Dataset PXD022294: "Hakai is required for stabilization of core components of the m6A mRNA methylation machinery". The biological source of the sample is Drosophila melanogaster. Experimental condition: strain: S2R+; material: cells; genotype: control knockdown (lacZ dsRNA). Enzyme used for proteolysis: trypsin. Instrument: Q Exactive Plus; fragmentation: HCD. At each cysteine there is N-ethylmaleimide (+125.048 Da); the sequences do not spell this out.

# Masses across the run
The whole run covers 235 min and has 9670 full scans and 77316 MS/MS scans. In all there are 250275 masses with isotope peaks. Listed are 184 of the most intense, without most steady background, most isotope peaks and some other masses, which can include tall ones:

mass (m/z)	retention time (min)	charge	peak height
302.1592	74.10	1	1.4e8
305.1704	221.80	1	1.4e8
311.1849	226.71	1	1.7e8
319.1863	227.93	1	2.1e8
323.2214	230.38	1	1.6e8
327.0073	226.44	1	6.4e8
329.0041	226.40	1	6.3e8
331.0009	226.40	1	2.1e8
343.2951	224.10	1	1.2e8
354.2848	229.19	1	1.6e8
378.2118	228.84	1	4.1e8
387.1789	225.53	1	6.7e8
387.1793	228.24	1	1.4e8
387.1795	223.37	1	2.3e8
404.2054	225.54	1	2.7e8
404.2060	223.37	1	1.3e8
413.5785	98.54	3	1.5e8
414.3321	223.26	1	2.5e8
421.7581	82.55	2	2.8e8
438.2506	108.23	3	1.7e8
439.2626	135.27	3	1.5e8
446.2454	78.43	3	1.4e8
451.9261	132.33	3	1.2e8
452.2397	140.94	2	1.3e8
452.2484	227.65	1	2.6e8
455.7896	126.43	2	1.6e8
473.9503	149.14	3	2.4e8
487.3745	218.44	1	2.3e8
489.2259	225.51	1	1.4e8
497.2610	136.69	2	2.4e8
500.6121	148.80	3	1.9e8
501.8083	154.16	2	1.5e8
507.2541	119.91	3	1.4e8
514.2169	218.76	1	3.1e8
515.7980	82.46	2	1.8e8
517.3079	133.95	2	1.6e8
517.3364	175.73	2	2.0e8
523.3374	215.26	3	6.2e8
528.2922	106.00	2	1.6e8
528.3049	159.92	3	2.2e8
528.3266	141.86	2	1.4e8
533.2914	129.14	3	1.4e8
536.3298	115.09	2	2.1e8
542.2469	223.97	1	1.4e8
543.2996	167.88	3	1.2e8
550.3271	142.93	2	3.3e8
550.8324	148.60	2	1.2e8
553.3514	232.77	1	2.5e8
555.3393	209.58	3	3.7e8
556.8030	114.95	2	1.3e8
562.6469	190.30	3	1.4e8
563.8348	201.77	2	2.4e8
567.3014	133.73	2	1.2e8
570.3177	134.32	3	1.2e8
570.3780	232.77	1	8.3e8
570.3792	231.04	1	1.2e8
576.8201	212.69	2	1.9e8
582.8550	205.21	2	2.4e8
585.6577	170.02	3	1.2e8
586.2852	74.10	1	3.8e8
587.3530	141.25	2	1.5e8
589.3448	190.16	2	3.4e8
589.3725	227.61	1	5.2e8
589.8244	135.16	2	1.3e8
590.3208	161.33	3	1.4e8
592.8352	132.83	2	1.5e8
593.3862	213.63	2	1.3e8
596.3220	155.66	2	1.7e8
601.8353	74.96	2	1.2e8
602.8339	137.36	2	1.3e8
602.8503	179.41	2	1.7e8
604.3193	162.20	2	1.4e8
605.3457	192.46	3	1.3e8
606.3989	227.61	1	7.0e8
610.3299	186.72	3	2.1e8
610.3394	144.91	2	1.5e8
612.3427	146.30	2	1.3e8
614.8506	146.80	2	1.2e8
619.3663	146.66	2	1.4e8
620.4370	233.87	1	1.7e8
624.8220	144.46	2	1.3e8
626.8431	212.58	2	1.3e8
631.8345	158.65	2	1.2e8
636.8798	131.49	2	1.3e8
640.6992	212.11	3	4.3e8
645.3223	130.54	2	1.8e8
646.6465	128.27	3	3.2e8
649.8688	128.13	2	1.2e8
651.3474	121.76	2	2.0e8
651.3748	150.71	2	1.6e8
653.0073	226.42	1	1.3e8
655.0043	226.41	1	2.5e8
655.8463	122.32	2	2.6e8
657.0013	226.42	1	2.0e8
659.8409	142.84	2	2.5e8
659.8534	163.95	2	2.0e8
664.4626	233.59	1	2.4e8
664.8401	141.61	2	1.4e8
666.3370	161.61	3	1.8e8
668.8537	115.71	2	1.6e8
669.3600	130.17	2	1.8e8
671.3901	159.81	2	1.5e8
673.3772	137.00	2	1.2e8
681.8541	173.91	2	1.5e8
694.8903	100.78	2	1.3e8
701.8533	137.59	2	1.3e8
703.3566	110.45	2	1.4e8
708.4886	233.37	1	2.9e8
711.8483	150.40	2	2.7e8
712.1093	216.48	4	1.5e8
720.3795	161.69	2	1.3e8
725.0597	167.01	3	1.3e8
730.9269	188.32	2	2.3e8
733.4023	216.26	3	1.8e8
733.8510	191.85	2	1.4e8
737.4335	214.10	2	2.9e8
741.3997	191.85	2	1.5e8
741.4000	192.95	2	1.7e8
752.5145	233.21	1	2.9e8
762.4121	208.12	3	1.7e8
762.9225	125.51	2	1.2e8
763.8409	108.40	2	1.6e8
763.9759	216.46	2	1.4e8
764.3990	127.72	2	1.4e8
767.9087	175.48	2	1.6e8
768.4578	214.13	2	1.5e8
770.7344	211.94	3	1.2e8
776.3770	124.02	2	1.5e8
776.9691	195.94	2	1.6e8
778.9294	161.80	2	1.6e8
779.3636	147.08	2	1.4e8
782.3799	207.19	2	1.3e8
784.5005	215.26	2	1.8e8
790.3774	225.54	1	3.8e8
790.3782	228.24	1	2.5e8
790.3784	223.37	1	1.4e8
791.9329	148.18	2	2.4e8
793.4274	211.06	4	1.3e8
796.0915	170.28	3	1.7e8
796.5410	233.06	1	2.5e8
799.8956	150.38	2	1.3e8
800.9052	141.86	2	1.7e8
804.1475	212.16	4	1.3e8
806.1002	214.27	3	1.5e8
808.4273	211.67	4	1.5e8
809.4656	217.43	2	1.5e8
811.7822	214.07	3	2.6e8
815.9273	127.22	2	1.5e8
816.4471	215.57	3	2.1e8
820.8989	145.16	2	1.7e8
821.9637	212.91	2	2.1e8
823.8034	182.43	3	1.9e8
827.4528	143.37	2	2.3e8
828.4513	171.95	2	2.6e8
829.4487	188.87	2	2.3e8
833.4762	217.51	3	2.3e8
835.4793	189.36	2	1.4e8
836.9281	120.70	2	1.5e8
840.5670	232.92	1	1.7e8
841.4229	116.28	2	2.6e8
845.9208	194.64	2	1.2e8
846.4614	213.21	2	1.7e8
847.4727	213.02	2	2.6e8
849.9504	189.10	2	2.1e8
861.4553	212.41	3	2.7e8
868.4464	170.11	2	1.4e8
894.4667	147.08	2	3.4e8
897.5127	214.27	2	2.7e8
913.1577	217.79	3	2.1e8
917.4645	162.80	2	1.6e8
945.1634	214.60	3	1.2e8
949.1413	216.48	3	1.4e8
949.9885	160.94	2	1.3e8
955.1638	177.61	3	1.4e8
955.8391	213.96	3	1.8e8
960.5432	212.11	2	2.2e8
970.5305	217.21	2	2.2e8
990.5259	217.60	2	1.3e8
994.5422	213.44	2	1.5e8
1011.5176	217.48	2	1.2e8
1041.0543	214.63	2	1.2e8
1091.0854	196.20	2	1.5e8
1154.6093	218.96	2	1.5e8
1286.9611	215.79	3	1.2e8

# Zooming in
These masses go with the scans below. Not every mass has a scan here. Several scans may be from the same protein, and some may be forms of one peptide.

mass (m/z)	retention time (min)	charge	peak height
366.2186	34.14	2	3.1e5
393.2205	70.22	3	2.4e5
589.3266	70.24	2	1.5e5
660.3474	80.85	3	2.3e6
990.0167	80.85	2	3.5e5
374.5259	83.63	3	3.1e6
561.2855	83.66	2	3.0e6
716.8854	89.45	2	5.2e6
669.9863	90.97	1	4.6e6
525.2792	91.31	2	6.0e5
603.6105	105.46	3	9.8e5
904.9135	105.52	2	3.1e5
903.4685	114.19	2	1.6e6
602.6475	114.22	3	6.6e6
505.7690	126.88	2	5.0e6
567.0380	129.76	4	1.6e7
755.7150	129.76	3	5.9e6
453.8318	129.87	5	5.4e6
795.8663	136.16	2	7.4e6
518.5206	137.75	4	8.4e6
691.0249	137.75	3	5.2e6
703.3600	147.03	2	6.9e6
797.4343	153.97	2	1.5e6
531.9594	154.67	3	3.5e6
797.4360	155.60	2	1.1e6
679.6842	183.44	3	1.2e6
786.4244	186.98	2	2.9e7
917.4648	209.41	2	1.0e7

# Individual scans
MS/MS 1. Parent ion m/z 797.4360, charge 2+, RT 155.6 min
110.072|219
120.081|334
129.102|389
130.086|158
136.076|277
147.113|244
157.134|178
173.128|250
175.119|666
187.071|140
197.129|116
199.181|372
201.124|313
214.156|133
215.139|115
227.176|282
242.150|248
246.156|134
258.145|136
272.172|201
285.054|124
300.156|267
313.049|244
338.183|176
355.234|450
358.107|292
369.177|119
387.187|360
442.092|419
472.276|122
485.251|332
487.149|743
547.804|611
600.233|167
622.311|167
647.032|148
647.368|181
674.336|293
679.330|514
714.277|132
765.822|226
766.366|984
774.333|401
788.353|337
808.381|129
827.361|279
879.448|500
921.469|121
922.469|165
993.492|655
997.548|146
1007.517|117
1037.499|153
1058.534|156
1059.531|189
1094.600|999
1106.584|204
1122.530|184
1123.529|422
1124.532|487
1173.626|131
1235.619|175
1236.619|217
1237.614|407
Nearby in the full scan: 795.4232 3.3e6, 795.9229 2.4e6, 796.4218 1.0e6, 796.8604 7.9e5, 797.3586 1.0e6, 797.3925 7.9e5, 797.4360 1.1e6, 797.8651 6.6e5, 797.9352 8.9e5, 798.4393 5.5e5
Fragment matches: {"110.072": "imm. H", "120.081": "imm. F", "129.102": "y1-H2O", "130.086": "y1-NH3", "147.113": "y1", "173.128": "a2", "201.124": "b2", "258.145": "b3", "300.156": "internal LGE", "369.177": "b4-H2O", "387.187": "b4", "547.804": "y10++", "997.548": "y9", "1094.600": "y10"}
Top hit: SLGELPPHVFAIADK [fairly high]
Likely co-fragmented peptide: CEELNLSGHFYR [z=2] - y1 175.119, y2 338.183, b2 358.107, y3 485.251, b3 487.149, b4 600.233, y4 622.311, y5 679.330, b5 714.277, y6 766.366, b6 827.361, y7 879.448, y8 993.492, y10 1235.619

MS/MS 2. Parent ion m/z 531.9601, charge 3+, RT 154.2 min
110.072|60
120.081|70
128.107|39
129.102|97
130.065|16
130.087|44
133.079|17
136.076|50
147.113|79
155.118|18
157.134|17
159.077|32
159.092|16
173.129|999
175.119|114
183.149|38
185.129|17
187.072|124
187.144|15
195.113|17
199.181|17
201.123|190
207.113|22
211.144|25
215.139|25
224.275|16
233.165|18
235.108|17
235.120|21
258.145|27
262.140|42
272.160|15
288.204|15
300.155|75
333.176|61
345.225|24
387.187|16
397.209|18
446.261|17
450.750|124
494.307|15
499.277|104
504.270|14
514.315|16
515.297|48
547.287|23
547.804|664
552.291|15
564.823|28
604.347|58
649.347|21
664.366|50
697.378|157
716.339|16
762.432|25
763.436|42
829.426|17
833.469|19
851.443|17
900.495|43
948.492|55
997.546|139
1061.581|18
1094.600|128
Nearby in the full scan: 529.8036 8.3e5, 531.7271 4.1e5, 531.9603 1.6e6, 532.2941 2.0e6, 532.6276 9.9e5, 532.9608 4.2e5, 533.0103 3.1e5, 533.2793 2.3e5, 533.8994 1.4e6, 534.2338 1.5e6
Same neutral mass as scan 1, in a different charge state. Recurring here: scan 1's b2, b3, b4, y1, y9, y10 and y10++.
Fragment matches: {"110.072": "imm. H", "120.081": "imm. F", "129.102": "y1-H2O", "130.087": "y1-NH3", "147.113": "y1", "157.134": "internal AI-CO", "159.077": "internal GE-CO", "173.129": "a2", "183.149": "internal LP-CO", "185.129": "internal AI", "187.072": "internal GE", "195.113": "internal PP", "201.123": "b2", "211.144": "internal LP", "235.120": "internal PH", "258.145": "b3", "262.140": "y2", "300.155": "internal LGE", "333.176": "y3", "387.187": "b4", "397.209": "internal GELP", "446.261": "y4", "450.750": "y8++", "499.277": "y9++", "547.804": "y10++", "552.291": "internal PHVFA", "604.347": "y11++", "649.347": "internal PPHVFA", "664.366": "y6", "697.378": "y13++", "763.436": "y7", "900.495": "y8", "997.546": "y9", "1094.600": "y10"}
Top hit: SLGELPPHVFAIADK [high]

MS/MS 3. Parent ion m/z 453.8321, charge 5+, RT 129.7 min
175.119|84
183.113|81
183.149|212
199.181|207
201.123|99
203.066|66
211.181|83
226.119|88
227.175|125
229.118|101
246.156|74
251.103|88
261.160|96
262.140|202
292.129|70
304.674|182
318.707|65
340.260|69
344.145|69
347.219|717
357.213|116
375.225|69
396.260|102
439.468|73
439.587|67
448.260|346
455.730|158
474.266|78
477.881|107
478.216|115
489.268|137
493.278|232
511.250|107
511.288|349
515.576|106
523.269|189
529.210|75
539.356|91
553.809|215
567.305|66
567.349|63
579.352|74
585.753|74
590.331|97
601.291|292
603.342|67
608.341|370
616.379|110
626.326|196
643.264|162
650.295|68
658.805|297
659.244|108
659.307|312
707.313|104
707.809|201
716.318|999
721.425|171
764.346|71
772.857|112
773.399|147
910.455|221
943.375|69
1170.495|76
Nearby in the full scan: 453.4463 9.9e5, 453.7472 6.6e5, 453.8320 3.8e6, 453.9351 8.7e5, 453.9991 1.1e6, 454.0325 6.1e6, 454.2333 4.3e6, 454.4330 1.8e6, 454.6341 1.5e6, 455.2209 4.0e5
Fragment matches: {"199.181": "internal II-CO", "201.123": "internal ID-CO", "227.175": "internal II", "229.118": "internal ID", "262.140": "y2", "292.129": "internal YQ", "304.674": "b6++", "344.145": "internal IDD", "357.213": "y3-H2O", "375.225": "y3", "396.260": "b4", "455.730": "y7++", "477.881": "y11+++", "478.216": "y11+++ 13C", "489.268": "y4", "493.278": "b5-H2O", "511.250": "y8-NH3++", "511.288": "b5", "515.576": "y12+++", "590.331": "b6-H2O", "601.291": "y9++", "608.341": "b6", "626.326": "y5", "650.295": "y10-NH3++", "658.805": "y10++", "659.307": "y10++ 13C", "707.313": "y11-H2O++", "707.809": "y11-NH3++", "716.318": "y11++", "721.425": "b7", "764.346": "y12-NH3++", "772.857": "y12++", "773.399": "y6", "910.455": "y7"}
Top hit: GPLKDPIIDDYQHFHNLDK [high]

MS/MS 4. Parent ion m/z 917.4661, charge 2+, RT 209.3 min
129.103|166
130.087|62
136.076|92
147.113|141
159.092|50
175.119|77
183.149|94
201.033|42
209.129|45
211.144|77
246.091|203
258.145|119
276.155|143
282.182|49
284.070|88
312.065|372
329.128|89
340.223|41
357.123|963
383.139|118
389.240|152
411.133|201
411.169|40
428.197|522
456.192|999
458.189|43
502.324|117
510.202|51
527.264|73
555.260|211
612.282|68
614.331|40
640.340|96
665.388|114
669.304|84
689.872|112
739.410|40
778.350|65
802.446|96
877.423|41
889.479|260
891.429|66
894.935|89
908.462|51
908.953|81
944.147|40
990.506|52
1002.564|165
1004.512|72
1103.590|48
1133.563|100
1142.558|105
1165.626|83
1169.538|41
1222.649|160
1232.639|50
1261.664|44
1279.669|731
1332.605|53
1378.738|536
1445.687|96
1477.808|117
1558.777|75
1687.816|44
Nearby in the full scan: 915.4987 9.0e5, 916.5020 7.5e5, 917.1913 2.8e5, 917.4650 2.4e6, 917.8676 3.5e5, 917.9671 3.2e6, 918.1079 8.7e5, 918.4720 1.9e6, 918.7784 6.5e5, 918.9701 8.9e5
Fragment matches: {"129.103": "y1-H2O", "130.087": "y1-NH3", "136.076": "imm. Y", "147.113": "y1", "258.145": "y2-H2O", "276.155": "y2", "329.128": "a2", "357.123": "b2", "389.240": "y3", "428.197": "a3", "456.192": "b3", "502.324": "y4", "527.264": "a4", "555.260": "b4", "612.282": "b5", "640.340": "y11++", "665.388": "y5", "669.304": "b6", "689.872": "y12++", "739.410": "y13++", "802.446": "y6", "889.479": "y7", "908.462": "p-H2O++", "908.953": "p-NH3++", "1002.564": "y8", "1165.626": "y9", "1169.538": "b10", "1222.649": "y10", "1261.664": "y11-H2O", "1279.669": "y11", "1332.605": "b11", "1378.738": "y12", "1445.687": "b12", "1477.808": "y13", "1558.777": "b13", "1687.816": "b14"}
Top hit: CQVVGGYISHYLLEK [high]

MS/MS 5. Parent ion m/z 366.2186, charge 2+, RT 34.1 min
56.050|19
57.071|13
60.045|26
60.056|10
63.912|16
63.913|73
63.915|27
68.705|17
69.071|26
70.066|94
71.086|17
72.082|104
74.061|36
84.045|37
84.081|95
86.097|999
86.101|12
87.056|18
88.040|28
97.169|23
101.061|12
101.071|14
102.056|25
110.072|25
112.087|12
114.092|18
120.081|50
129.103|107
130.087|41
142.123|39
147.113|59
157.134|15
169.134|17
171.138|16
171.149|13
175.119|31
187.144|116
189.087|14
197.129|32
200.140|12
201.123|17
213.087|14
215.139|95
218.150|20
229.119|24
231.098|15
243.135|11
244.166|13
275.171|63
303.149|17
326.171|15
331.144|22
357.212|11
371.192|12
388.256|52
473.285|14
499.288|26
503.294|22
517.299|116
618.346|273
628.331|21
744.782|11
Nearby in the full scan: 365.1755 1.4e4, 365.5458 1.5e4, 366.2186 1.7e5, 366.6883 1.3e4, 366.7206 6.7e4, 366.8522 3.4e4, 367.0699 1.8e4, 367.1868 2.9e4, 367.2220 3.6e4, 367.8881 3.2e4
Fragment matches: {"74.061": "imm. T", "84.045": "imm. E-H2O", "84.081": "imm. K-NH3", "86.097": "imm. L/I", "102.056": "imm. E", "129.103": "y1-H2O", "130.087": "y1-NH3", "147.113": "y1", "187.144": "a2", "197.129": "b2-H2O", "200.140": "y2-H2O", "201.123": "y2-NH3", "213.087": "internal TE-H2O", "215.139": "b2", "218.150": "y2", "231.098": "internal TE", "243.135": "internal EI", "275.171": "y3", "326.171": "b3-H2O", "357.212": "p-H2O++", "371.192": "internal EIGA", "388.256": "y4", "499.288": "y5-H2O", "517.299": "y5", "618.346": "y6"}
Top hit: ITEIGAK [high]

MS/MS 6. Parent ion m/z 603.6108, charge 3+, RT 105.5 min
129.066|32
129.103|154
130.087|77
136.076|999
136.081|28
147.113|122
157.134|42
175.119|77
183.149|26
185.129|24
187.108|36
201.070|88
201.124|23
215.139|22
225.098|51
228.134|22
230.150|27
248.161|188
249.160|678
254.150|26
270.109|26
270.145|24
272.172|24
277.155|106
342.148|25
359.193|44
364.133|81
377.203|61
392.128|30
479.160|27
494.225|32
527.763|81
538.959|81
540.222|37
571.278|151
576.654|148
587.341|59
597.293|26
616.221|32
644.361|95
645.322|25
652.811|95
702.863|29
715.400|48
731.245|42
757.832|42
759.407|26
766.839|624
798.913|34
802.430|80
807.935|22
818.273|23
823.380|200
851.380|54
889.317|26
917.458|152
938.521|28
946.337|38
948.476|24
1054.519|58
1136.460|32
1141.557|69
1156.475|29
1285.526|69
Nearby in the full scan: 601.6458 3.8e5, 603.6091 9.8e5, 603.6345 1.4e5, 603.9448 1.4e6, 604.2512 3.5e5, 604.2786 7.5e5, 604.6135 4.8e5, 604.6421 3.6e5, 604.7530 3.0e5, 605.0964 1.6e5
Fragment matches: {"129.066": "internal AG", "129.103": "y1-H2O", "130.087": "y1-NH3", "136.076": "imm. Y", "147.113": "y1", "225.098": "internal SH", "230.150": "y2-H2O", "248.161": "y2", "249.160": "a2", "277.155": "b2", "342.148": "internal LC", "359.193": "y3-H2O", "364.133": "internal CY-CO", "377.203": "y3", "392.128": "internal CY", "479.160": "internal CYS", "527.763": "y10++", "571.278": "y11++", "587.341": "y5", "616.221": "internal CYSH", "644.361": "y6", "652.811": "y12++", "715.400": "y7", "757.832": "y13-H2O++", "766.839": "y13++", "802.430": "y8", "823.380": "y14++", "917.458": "y9", "1054.519": "y10", "1141.557": "y11"}
Top hit: YLCYSHDSAGPIETK [high]

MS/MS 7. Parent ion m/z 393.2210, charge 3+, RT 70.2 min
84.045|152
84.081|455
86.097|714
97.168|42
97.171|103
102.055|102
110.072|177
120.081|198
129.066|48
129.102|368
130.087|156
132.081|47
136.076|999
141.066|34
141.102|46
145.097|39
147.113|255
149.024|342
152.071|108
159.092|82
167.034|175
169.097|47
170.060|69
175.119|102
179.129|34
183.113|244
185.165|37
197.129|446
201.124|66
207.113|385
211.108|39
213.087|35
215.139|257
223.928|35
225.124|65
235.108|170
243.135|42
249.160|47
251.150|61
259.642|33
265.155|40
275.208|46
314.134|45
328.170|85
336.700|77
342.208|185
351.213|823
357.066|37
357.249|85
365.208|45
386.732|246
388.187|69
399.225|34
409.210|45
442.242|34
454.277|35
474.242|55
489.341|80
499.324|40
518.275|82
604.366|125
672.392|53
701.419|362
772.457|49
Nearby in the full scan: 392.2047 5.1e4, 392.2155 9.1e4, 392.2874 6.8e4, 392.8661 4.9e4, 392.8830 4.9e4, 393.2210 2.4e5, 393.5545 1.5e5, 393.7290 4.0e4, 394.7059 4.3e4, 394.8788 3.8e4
Fragment matches: {"84.045": "imm. E-H2O", "84.081": "imm. K-NH3", "86.097": "imm. L/I", "102.055": "a1", "129.102": "y1-H2O", "130.087": "y1-NH3", "136.076": "imm. Y", "141.102": "internal AP-CO", "147.113": "y1", "169.097": "internal AP", "207.113": "internal YA-CO", "213.087": "internal PD", "215.139": "a2", "225.124": "b2-H2O", "235.108": "internal YA", "243.135": "b2", "275.208": "y2", "314.134": "internal PDT", "342.208": "y6-H2O++", "351.213": "y6++", "386.732": "y7++", "388.187": "b3-H2O", "489.341": "y4", "604.366": "y5", "701.419": "y6", "772.457": "y7"}
Top hit: ELYAPDTIKK [high]

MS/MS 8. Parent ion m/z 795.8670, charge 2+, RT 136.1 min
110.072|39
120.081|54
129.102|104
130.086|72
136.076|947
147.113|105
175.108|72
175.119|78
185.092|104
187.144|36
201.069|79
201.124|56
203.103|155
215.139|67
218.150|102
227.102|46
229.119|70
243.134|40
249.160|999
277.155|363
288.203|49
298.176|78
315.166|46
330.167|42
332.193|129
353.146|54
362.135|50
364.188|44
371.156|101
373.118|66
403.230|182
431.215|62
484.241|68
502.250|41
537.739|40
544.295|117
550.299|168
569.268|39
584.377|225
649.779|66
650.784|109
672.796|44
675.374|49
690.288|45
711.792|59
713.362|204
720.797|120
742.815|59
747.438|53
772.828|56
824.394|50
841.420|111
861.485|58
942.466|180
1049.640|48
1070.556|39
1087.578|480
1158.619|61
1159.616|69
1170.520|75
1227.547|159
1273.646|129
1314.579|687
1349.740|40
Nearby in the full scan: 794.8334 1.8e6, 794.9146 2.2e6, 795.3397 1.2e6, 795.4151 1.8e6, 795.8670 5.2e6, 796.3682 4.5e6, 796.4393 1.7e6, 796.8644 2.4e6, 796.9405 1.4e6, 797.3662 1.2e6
Fragment matches: {"120.081": "imm. F", "129.102": "y1-H2O", "130.086": "y1-NH3", "136.076": "imm. Y", "147.113": "y1", "201.124": "y2-NH3", "218.150": "y2", "249.160": "a2", "277.155": "b2", "315.166": "y3-NH3", "332.193": "y3", "364.188": "b3", "373.118": "internal SGC", "403.230": "y4", "550.299": "y5", "713.362": "y6", "824.394": "y7-NH3", "841.420": "y7", "942.466": "y8", "1170.520": "y9", "1227.547": "y10", "1314.579": "y11"}
Top hit: YLSGCTQYFANAK [high]
Likely co-fragmented peptide: TTLDAPENYPINLK [z=2] - b2 203.103, b4 431.215, b5 502.250, y5 584.377, y6 747.438, y7 861.485, y9 1087.578, y10 1158.619, y11 1273.646

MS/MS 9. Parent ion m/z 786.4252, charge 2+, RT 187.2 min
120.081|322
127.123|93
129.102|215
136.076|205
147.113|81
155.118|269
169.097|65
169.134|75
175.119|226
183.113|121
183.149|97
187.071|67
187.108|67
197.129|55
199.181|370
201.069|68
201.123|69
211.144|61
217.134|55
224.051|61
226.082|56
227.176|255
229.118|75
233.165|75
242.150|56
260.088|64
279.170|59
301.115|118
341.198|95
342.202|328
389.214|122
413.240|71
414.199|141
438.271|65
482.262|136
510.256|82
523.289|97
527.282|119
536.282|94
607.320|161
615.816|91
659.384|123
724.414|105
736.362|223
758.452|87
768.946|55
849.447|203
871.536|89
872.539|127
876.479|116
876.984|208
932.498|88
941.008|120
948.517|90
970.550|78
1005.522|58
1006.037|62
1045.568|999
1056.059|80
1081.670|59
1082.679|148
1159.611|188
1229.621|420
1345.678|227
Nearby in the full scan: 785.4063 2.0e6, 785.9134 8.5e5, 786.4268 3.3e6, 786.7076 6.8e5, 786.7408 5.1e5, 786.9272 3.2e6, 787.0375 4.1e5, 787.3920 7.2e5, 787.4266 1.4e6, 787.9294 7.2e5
Fragment matches: {"120.081": "imm. F", "129.102": "y1-H2O", "147.113": "y1", "169.134": "internal PV-CO", "187.071": "internal DA", "197.129": "internal PV", "199.181": "a2", "201.123": "y2-NH3", "227.176": "b2", "229.118": "internal LD", "301.115": "internal DAN", "342.202": "b3", "389.214": "y4", "413.240": "b4", "414.199": "internal LDAN", "510.256": "b5-NH3", "523.289": "y10++", "527.282": "b5", "536.282": "y5", "607.320": "y6", "736.362": "y7", "849.447": "y8", "948.517": "y9", "1045.568": "y10", "1159.611": "y11", "1345.678": "y13"}
Top hit: ILDANPVLEAFGNAK [high]

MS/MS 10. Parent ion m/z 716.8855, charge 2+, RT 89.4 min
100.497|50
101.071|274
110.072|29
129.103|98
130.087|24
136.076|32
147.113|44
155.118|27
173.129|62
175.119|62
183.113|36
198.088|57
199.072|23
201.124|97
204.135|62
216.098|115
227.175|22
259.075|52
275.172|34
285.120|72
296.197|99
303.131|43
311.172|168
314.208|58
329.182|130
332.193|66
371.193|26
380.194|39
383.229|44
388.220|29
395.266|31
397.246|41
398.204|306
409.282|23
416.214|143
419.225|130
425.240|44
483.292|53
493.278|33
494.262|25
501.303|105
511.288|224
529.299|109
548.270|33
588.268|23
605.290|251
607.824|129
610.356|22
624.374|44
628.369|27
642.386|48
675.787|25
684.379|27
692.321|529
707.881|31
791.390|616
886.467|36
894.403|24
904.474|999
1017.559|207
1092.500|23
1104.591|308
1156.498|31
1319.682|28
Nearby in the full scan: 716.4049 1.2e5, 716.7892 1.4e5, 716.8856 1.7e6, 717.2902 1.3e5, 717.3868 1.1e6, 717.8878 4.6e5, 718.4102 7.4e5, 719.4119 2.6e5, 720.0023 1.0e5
Fragment matches: {"101.071": "imm. Q", "129.103": "y1-H2O", "130.087": "y1-NH3", "147.113": "y1", "173.129": "a2", "183.113": "b2-H2O", "198.088": "internal SQ-H2O", "201.124": "b2", "204.135": "y2", "216.098": "internal SQ", "227.175": "internal II", "275.172": "y3", "285.120": "internal SQS-H2O", "296.197": "internal SII-H2O", "303.131": "internal SQS", "311.172": "b3-H2O", "314.208": "internal SII", "329.182": "b3", "332.193": "y4", "388.220": "a4", "398.204": "b4-H2O", "416.214": "b4", "419.225": "y5", "501.303": "a5", "511.288": "b5-H2O", "529.299": "b5", "548.270": "y6", "588.268": "y7-NH3", "605.290": "y7", "607.824": "y13-H2O++", "624.374": "b6-H2O", "642.386": "b6", "692.321": "y8", "707.881": "p-H2O++", "791.390": "y9", "886.467": "y10-H2O", "904.474": "y10", "1017.559": "y11", "1104.591": "y12", "1319.682": "y14"}
Top hit: LSQSIIVSGESGAGK [high]

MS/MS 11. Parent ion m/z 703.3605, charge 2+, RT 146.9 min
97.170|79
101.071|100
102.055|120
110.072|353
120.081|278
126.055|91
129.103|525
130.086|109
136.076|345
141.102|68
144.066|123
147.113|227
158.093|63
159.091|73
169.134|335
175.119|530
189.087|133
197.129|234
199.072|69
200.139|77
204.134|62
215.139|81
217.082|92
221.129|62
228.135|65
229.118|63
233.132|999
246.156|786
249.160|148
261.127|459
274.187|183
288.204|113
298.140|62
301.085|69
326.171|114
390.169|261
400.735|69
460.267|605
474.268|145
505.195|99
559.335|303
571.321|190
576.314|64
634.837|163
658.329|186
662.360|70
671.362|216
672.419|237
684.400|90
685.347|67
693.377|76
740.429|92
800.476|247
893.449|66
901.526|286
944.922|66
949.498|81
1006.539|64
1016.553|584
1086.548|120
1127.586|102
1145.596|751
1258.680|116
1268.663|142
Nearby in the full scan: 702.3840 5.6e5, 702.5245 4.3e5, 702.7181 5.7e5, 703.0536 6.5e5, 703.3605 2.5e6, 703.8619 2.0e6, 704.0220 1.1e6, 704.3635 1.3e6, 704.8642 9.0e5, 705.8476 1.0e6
Fragment matches: {"101.071": "imm. Q", "102.055": "imm. E", "158.093": "y1-NH3", "159.091": "imm. W", "175.119": "y1", "189.087": "internal DT-CO", "197.129": "b2-CH4SO", "199.072": "internal DT-H2O", "217.082": "internal DT", "233.132": "a2", "261.127": "b2", "274.187": "y2", "326.171": "b3-CH4SO", "390.169": "b3", "460.267": "y3", "505.195": "b4", "559.335": "y4", "671.362": "p-CH4SO++", "672.419": "y5", "800.476": "y6", "901.526": "y7", "1016.553": "y8", "1127.586": "y9-H2O", "1145.596": "y9", "1258.680": "y10"}
Top hit: M[+15.9949]LEDTQLVWVR [high]

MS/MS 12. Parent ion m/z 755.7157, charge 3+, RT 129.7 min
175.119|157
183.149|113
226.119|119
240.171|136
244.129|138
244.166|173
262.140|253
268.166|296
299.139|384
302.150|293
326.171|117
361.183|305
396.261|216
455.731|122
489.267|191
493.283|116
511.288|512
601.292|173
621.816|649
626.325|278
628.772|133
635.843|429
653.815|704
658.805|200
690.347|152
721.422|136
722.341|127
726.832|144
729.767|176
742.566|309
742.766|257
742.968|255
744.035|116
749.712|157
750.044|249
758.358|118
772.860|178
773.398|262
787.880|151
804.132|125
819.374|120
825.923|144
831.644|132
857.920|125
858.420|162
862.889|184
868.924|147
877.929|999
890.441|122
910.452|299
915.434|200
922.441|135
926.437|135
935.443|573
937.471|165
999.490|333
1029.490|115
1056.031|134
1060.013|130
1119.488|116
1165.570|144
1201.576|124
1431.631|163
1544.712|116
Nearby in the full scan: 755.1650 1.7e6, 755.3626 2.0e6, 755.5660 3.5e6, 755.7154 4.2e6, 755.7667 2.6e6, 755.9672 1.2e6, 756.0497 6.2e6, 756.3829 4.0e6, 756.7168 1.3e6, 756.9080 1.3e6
The same neutral mass as scan 3, in a different charge state and at about the same time. The peaks in common include that scan's y4, y5, y6, y7, y7++, y9++, y10++ and y12++.
Fragment matches: {"240.171": "a3", "244.129": "y2-H2O", "262.140": "y2", "268.166": "b3", "326.171": "internal DPI", "396.261": "b4", "455.731": "y7++", "489.267": "y4", "511.288": "b5", "601.292": "y9++", "626.325": "y5", "658.805": "y10++", "721.422": "b7", "749.712": "p-H2O+++", "750.044": "p-NH3+++", "772.860": "y12++", "773.398": "y6", "868.924": "y14-H2O++", "877.929": "y14++", "910.452": "y7", "926.437": "y15-H2O++", "935.443": "y15++", "999.490": "y16++", "1056.031": "y17++", "1060.013": "b18++", "1201.576": "y9", "1431.631": "y11", "1544.712": "y12"}
Top hit: GPLKDPIIDDYQHFHNLDK [high]

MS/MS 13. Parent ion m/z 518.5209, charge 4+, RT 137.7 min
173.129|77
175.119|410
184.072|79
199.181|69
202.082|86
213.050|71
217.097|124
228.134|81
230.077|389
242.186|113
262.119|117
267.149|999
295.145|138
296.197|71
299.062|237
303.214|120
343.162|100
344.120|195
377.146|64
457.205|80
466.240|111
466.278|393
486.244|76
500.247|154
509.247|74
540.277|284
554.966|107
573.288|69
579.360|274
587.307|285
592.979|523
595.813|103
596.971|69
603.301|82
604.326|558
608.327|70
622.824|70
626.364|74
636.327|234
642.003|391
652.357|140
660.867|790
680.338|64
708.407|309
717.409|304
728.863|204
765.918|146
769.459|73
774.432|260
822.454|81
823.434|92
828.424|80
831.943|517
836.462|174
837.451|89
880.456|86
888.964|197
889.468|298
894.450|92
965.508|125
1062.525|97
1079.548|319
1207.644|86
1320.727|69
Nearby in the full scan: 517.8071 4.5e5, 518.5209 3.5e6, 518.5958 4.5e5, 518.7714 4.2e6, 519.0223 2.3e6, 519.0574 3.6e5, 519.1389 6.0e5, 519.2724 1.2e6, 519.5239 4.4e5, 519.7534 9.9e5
Fragment matches: {"175.119": "y1", "202.082": "internal ND-CO", "228.134": "internal NI", "230.077": "internal ND", "242.186": "internal LK", "262.119": "internal FN", "267.149": "a2", "295.145": "b2", "303.214": "y2", "343.162": "internal DNI", "344.120": "internal NDN", "377.146": "internal FND", "457.205": "internal NDNI", "466.278": "y3", "500.247": "internal KNEQ", "540.277": "y8++", "554.966": "y13+++", "579.360": "y4", "592.979": "y14+++", "595.813": "y9-NH3++", "604.326": "y9++", "642.003": "y15+++", "652.357": "y10-NH3++", "660.867": "y10++", "708.407": "y5", "717.409": "y11++", "765.918": "y12-NH3++", "774.432": "y12++", "823.434": "y13-NH3++", "831.943": "y13++", "836.462": "y6", "880.456": "y14-NH3++", "888.964": "y14++", "889.468": "y14++ 13C", "965.508": "y7", "1062.525": "y8-NH3", "1079.548": "y8", "1207.644": "y9", "1320.727": "y10"}
Top hit: FFNDNILKNEQELYKR [high]

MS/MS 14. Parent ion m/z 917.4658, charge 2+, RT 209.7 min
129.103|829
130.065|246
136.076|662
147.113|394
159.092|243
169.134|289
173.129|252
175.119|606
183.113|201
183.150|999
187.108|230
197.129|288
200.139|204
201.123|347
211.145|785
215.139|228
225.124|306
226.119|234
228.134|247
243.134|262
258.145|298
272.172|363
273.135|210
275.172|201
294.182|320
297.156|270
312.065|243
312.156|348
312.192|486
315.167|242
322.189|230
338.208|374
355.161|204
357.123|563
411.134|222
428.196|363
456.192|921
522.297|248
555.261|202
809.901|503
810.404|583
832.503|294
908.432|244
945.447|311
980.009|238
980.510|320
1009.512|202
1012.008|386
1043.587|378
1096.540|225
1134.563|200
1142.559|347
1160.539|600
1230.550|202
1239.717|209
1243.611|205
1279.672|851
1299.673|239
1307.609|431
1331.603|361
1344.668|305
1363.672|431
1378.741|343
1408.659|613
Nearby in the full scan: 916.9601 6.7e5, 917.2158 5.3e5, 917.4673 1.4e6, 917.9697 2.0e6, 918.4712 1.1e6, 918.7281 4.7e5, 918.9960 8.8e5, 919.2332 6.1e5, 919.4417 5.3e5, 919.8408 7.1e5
The same precursor as scan 4 and at about the same time. Recurring here: that scan's b2, b3, b4, y1, y11 and y12.
Fragment matches: {"129.103": "y1-H2O", "136.076": "imm. Y", "147.113": "y1", "258.145": "y2-H2O", "357.123": "b2", "428.196": "a3", "456.192": "b3", "555.261": "b4", "945.447": "b8", "1279.672": "y11", "1378.741": "y12"}
Top hit: CQVVGGYISHYLLEK [fairly high]

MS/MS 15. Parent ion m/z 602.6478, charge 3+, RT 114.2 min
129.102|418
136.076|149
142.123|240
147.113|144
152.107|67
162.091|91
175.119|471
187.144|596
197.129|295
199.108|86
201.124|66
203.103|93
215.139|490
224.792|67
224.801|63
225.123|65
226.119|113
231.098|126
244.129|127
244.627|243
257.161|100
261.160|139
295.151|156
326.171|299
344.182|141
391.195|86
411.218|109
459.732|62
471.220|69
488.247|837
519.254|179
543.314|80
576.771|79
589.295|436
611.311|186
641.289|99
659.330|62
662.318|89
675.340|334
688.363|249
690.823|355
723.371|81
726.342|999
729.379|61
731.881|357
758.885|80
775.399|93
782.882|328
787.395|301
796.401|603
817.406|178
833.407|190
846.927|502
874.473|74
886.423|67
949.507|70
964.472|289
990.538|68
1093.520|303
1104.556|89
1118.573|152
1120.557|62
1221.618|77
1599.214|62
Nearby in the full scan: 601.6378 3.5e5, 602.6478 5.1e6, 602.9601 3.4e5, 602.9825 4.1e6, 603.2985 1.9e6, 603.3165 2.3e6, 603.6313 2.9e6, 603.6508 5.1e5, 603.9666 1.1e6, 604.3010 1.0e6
Fragment matches: {"175.119": "y1", "187.144": "a2", "197.129": "b2-H2O", "199.108": "internal TP", "201.124": "internal VT", "203.103": "internal TE-CO", "215.139": "b2", "231.098": "internal TE", "244.627": "y4++", "257.161": "internal GAK", "295.151": "y5++", "326.171": "b3-H2O", "344.182": "b3", "391.195": "y3", "471.220": "y4-NH3", "488.247": "y4", "589.295": "y5", "611.311": "y10++", "675.340": "y12++", "688.363": "y6", "723.371": "y13-NH3++", "731.881": "y13++", "787.395": "y14-H2O++", "796.401": "y14++", "817.406": "y7", "846.927": "y15++", "964.472": "y8", "1093.520": "y9", "1118.573": "b10", "1221.618": "y10"}
Top hit: ITEIGAKEFEVTPTDR [high]

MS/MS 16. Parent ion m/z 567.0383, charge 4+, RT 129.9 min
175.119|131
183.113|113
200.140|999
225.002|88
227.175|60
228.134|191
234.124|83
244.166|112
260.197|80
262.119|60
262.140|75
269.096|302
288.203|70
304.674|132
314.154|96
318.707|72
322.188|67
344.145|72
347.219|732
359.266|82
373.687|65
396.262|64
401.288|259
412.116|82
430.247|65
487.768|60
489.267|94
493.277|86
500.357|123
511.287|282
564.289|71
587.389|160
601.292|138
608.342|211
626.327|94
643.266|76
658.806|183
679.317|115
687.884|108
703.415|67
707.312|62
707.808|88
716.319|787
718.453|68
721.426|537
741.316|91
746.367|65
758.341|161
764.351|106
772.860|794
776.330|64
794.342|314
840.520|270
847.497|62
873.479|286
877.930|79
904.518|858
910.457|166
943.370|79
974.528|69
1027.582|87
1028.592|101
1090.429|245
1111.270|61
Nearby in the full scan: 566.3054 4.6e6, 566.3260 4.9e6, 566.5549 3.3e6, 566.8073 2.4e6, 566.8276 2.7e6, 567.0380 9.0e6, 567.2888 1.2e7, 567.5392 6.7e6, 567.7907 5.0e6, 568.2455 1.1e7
Same neutral mass as scan 3, in a different charge state and at about the same time. Recurring here: that scan's y2, y4, y5, y7, y9++, y10++, y11++ and y12++.
Fragment matches: {"262.140": "y2", "304.674": "b6++", "344.145": "internal IDD", "396.262": "b4", "489.267": "y4", "493.277": "b5-H2O", "511.287": "b5", "601.292": "y9++", "608.342": "b6", "626.327": "y5", "658.806": "y10++", "703.415": "b7-H2O", "707.312": "y11-H2O++", "707.808": "y11-NH3++", "716.319": "y11++", "721.426": "b7", "764.351": "y12-NH3++", "772.860": "y12++", "877.930": "y14++", "910.457": "y7"}
Top hit: GPLKDPIIDDYQHFHNLDK [high]
Likely co-fragmented peptide: NIGEM[+15.9949]VLVLK [z=2] - b2 228.134, y2 260.197, y3 359.266, y6 718.453, y7 847.497, y8 904.518

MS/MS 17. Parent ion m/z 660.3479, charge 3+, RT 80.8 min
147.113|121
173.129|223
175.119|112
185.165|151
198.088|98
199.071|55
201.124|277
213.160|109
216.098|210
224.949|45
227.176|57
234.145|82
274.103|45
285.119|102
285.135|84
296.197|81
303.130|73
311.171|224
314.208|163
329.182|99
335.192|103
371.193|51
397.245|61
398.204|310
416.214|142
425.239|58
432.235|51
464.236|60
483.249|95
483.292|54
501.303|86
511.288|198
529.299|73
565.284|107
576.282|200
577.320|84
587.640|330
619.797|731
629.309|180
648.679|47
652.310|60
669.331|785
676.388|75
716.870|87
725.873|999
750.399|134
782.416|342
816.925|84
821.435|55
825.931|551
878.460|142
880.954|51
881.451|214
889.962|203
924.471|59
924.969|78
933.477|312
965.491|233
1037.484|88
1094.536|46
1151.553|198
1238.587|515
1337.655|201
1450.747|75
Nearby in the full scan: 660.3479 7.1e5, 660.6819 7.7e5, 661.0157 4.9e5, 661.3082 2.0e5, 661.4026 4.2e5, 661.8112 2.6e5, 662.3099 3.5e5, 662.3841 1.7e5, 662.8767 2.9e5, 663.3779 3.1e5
Compared with scan 10, this peptide measures about 546.27 Da heavier. Shared peaks include that scan's b2, b3, b4, b5 and y1. Moved by the same mass: scan 10's y2 to 750.399 (y7 here), y3 to 821.435 (y8 here), y4 to 878.460 (y9 here), y5 to 965.491 (y10 here), y6 to 1094.536 (y11 here).
Fragment matches: {"147.113": "y1", "173.129": "a2", "185.165": "internal IV-CO", "198.088": "internal SQ-H2O", "201.124": "b2", "213.160": "internal IV", "216.098": "internal SQ", "227.176": "internal II", "274.103": "internal SGE", "285.119": "internal SQS-H2O", "296.197": "internal SII-H2O", "303.130": "internal SQS", "311.171": "b3-H2O", "314.208": "internal SII", "329.182": "b3", "335.192": "y3", "398.204": "b4-H2O", "416.214": "b4", "464.236": "y4", "483.249": "y10++", "501.303": "a5", "511.288": "b5-H2O", "529.299": "b5", "565.284": "y5", "576.282": "y12++", "619.797": "y13++", "669.331": "y14++", "716.870": "y15-H2O++", "725.873": "y15++", "750.399": "y7", "782.416": "y16++", "816.925": "y17-H2O++", "821.435": "y8", "825.931": "y17++", "878.460": "y9", "880.954": "y18-H2O++", "881.451": "y18-NH3++", "889.962": "y18++", "924.471": "y19-H2O++", "924.969": "y19-NH3++", "933.477": "y19++", "965.491": "y10", "1094.536": "y11", "1151.553": "y12", "1238.587": "y13", "1337.655": "y14", "1450.747": "y15"}
Top hit: LSQSIIVSGESGAGKTESTK [high]

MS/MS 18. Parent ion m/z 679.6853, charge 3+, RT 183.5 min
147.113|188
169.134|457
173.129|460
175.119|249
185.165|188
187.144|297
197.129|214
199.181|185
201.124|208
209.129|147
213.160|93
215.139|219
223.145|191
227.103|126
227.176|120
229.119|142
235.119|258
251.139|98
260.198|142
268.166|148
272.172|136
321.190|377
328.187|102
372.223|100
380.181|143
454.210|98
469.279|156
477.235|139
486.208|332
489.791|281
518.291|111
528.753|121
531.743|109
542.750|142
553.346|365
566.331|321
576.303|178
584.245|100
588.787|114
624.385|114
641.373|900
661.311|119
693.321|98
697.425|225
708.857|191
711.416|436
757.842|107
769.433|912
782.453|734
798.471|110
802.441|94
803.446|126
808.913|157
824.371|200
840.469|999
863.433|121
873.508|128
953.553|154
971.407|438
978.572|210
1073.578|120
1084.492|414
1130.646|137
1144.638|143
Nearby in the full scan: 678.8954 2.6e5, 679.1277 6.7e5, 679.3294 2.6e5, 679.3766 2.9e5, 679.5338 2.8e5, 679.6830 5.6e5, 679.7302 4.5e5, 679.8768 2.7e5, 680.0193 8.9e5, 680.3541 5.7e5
Fragment matches: {"175.119": "y1", "321.190": "y5++", "486.208": "b7++", "542.750": "b8++", "641.373": "y5", "661.311": "b5", "769.433": "y7", "824.371": "b6", "840.469": "y8", "953.553": "y9", "971.407": "b7", "1084.492": "b8"}
Top hit: NYHVFYM[+15.9949]LLAGAPQQLR [high]

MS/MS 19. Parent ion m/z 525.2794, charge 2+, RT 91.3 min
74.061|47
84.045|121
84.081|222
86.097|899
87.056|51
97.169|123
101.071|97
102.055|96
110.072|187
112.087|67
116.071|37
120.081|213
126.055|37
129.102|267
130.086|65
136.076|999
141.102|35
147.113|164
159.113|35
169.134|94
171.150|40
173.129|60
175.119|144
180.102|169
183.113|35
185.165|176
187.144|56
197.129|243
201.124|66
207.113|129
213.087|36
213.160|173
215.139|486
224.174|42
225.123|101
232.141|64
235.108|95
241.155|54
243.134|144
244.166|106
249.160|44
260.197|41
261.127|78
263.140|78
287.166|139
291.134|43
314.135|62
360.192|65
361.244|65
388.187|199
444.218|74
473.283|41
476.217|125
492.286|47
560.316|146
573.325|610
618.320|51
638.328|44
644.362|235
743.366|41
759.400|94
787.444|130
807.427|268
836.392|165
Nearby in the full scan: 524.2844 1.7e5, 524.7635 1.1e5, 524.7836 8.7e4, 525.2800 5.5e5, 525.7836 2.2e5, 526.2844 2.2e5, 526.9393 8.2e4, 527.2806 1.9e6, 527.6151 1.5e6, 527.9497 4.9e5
Against scan 7, this peptide measures about 128.10 Da lighter. Recurring here: that scan's b2 and y1. Shifted by that mass, divided by the ion's charge: scan 7's y4 to 361.244 (y3 here), y6 to 573.325 (y5 here), y6++ to 287.166 (y5++ here), y7 to 644.362 (y6 here).
Fragment matches: {"74.061": "imm. T", "84.045": "imm. E-H2O", "84.081": "imm. K-NH3", "86.097": "imm. L/I", "102.055": "a1", "129.102": "y1-H2O", "130.086": "y1-NH3", "136.076": "imm. Y", "147.113": "y1", "207.113": "internal YA-CO", "213.087": "internal PD", "215.139": "a2", "225.123": "b2-H2O", "235.108": "internal YA", "243.134": "b2", "260.197": "y2", "287.166": "y5++", "314.135": "internal PDT", "361.244": "y3", "388.187": "b3-H2O", "573.325": "y5", "644.362": "y6", "807.427": "y7"}
Top hit: ELYAPDTIK [high]

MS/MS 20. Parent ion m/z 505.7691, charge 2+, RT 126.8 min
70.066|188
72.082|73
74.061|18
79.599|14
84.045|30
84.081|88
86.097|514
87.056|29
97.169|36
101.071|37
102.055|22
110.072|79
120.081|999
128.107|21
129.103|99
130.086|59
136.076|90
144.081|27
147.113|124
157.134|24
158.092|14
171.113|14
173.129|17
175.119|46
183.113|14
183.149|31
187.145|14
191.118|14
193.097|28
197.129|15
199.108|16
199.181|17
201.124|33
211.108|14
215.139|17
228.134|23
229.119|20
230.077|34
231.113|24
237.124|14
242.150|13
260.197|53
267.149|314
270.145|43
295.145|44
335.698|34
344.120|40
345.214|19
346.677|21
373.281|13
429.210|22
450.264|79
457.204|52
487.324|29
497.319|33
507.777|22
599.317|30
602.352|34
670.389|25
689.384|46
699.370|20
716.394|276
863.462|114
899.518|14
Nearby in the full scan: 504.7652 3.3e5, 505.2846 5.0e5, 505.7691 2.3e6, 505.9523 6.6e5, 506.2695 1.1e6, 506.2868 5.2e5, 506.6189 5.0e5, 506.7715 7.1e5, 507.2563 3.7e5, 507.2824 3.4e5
Against scan 13, this peptide measures about 1060.53 Da lighter. The peaks in common include that scan's b2. Shifted by that mass: that scan's y9 to 147.113 (y1 here), y10 to 260.197 (y2 here).
Fragment matches: {"84.081": "imm. K-NH3", "86.097": "imm. L/I", "87.056": "imm. N", "120.081": "imm. F", "129.103": "y1-H2O", "130.086": "y1-NH3", "147.113": "y1", "228.134": "internal NI", "230.077": "internal ND", "260.197": "y2", "267.149": "a2", "295.145": "b2", "344.120": "internal NDN", "373.281": "y3", "457.204": "internal NDNI", "487.324": "y4", "602.352": "y5", "699.370": "y6-NH3", "716.394": "y6", "863.462": "y7"}
Top hit: FFNDNILK [high]

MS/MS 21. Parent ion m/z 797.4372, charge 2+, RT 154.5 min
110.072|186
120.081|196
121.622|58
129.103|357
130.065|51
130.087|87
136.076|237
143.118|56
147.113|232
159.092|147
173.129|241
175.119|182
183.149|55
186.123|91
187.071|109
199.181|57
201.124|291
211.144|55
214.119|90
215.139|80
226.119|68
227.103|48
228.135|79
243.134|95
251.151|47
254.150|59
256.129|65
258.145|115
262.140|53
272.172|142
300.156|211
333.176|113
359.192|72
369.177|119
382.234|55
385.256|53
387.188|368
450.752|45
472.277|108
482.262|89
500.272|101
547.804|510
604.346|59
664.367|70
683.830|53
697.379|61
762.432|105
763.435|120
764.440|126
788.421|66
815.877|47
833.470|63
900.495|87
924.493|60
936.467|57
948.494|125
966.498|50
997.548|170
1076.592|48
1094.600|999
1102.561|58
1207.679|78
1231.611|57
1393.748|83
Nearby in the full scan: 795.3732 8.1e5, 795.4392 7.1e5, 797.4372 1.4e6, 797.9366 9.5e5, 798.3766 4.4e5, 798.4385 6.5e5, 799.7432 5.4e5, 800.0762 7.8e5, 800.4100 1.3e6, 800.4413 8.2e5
Same neutral mass as scan 2, in a different charge state and at about the same time. Shared peaks include that scan's y7, y8, y8++, y9, y10, y10++, y11++ and y13++.
Fragment matches: {"110.072": "imm. H", "120.081": "imm. F", "129.103": "y1-H2O", "130.087": "y1-NH3", "147.113": "y1", "173.129": "a2", "183.149": "internal LP-CO", "187.071": "internal GE", "201.124": "b2", "211.144": "internal LP", "215.139": "internal EL-CO", "243.134": "internal EL", "258.145": "b3", "262.140": "y2", "300.156": "internal LGE", "333.176": "y3", "359.192": "a4", "369.177": "b4-H2O", "387.188": "b4", "450.752": "y8++", "472.277": "a5", "482.262": "b5-H2O", "500.272": "b5", "547.804": "y10++", "604.346": "y11++", "664.367": "y6", "697.379": "y13++", "763.435": "y7", "900.495": "y8", "997.548": "y9", "1076.592": "y10-H2O", "1094.600": "y10", "1207.679": "y11", "1393.748": "y13"}
Top hit: SLGELPPHVFAIADK [high]

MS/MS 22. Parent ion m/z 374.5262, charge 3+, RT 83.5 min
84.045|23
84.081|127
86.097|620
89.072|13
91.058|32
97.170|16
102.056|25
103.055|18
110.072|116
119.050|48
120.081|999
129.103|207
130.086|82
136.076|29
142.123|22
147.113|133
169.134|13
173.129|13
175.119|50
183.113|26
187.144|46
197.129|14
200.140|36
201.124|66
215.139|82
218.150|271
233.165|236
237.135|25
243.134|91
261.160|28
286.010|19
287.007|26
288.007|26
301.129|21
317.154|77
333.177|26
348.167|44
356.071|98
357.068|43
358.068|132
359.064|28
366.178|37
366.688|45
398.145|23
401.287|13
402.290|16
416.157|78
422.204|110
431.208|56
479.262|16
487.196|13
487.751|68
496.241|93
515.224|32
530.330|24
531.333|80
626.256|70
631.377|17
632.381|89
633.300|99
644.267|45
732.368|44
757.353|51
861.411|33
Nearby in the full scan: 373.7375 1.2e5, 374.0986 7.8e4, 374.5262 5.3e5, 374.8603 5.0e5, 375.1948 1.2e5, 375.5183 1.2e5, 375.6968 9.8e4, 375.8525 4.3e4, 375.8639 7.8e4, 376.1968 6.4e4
Fragment matches: {"84.045": "imm. E-H2O", "84.081": "imm. K-NH3", "86.097": "imm. L/I", "102.056": "imm. E", "110.072": "imm. H", "120.081": "imm. F", "129.103": "y1-H2O", "130.086": "y1-NH3", "136.076": "imm. Y", "147.113": "y1", "200.140": "y2-H2O", "201.124": "y2-NH3", "215.139": "internal IE-CO", "218.150": "y2", "233.165": "a2", "237.135": "internal VH", "243.134": "internal IE", "261.160": "b2", "301.129": "internal HY", "317.154": "y5++", "333.177": "y3", "348.167": "internal EVH-H2O", "366.178": "internal EVH", "366.688": "y6++", "416.157": "internal HYD", "422.204": "y7-H2O++", "431.208": "y7++", "479.262": "internal IEVH", "487.196": "internal HYDA", "487.751": "y8++", "496.241": "y4", "515.224": "internal VHYD", "633.300": "y5", "732.368": "y6", "861.411": "y7"}
Top hit: FIEVHYDAK [high]

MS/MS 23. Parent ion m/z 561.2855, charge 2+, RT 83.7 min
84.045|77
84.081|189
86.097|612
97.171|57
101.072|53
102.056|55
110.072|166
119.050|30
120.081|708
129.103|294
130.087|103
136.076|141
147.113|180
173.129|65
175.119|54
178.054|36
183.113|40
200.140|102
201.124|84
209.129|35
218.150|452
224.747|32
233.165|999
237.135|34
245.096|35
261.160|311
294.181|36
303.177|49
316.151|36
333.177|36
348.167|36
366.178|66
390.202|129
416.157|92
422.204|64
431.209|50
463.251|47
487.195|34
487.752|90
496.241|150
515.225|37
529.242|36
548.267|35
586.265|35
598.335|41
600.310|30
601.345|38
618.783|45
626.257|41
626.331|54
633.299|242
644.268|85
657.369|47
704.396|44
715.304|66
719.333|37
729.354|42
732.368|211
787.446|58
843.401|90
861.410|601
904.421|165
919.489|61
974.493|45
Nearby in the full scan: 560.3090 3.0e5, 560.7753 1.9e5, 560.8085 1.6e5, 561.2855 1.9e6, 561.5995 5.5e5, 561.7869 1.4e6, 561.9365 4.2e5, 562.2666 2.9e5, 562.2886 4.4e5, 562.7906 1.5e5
Same neutral mass as scan 22, in a different charge state and at about the same time. The peaks in common include scan 22's y2, y3, y4, y5, y6, y7, y7++ and y8++.
Fragment matches: {"84.045": "imm. E-H2O", "84.081": "imm. K-NH3", "86.097": "imm. L/I", "102.056": "imm. E", "110.072": "imm. H", "120.081": "imm. F", "129.103": "y1-H2O", "130.087": "y1-NH3", "136.076": "imm. Y", "147.113": "y1", "200.140": "y2-H2O", "201.124": "y2-NH3", "218.150": "y2", "233.165": "a2", "237.135": "internal VH", "261.160": "b2", "316.151": "y3-NH3", "333.177": "y3", "348.167": "internal EVH-H2O", "366.178": "internal EVH", "390.202": "b3", "416.157": "internal HYD", "422.204": "y7-H2O++", "431.209": "y7++", "487.195": "internal HYDA", "487.752": "y8++", "496.241": "y4", "515.225": "internal VHYD", "529.242": "internal EVHY", "598.335": "a5", "626.331": "b5", "633.299": "y5", "732.368": "y6", "843.401": "y7-H2O", "861.410": "y7", "904.421": "b7", "974.493": "y8"}
Top hit: FIEVHYDAK [high]

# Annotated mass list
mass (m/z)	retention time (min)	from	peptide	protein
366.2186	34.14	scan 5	ITEIGAK	jar
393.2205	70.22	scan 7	ELYAPDTIKK	jar
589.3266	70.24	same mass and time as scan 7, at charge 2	ELYAPDTIKK	jar
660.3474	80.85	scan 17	LSQSIIVSGESGAGKTESTK	jar
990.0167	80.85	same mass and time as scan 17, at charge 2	LSQSIIVSGESGAGKTESTK	jar
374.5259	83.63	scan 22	FIEVHYDAK	jar
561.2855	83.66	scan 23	FIEVHYDAK	jar
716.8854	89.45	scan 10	LSQSIIVSGESGAGK	jar
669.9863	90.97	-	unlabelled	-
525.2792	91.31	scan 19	ELYAPDTIK	jar
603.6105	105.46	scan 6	YLCYSHDSAGPIETK	jar
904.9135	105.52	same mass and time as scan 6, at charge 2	YLCYSHDSAGPIETK	jar
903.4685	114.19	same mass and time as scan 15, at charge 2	ITEIGAKEFEVTPTDR	jar
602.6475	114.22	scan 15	ITEIGAKEFEVTPTDR	jar
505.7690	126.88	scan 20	FFNDNILK	jar
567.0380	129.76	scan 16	GPLKDPIIDDYQHFHNLDK	jar
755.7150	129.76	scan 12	GPLKDPIIDDYQHFHNLDK	jar
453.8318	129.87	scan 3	GPLKDPIIDDYQHFHNLDK	jar
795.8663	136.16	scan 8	YLSGCTQYFANAK	jar
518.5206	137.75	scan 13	FFNDNILKNEQELYKR	jar
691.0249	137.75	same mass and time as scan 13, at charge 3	FFNDNILKNEQELYKR	jar
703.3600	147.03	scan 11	M[+15.9949]LEDTQLVWVR	jar
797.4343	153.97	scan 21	SLGELPPHVFAIADK	jar
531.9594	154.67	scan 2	SLGELPPHVFAIADK	jar
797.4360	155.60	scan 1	SLGELPPHVFAIADK	jar
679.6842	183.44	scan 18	NYHVFYM[+15.9949]LLAGAPQQLR	jar
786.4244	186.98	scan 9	ILDANPVLEAFGNAK	jar
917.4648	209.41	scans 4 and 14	CQVVGGYISHYLLEK	jar

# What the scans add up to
- Scans 1, 2, 3, 4, 5, 6, 7, 8, 9, 10, 11, 12, 13, 14, 15, 16, 17, 18, 19, 20, 21, 22 and 23: 17 peptides of Myosin heavy chain 95F (jar, Q01989). These scans cover residues 1-11, 22-37, 105-114, 119-133, 143-162, 167-196, 209-232, 244-260, 273-285, 303-321 and 483-498 of its 1253 residues.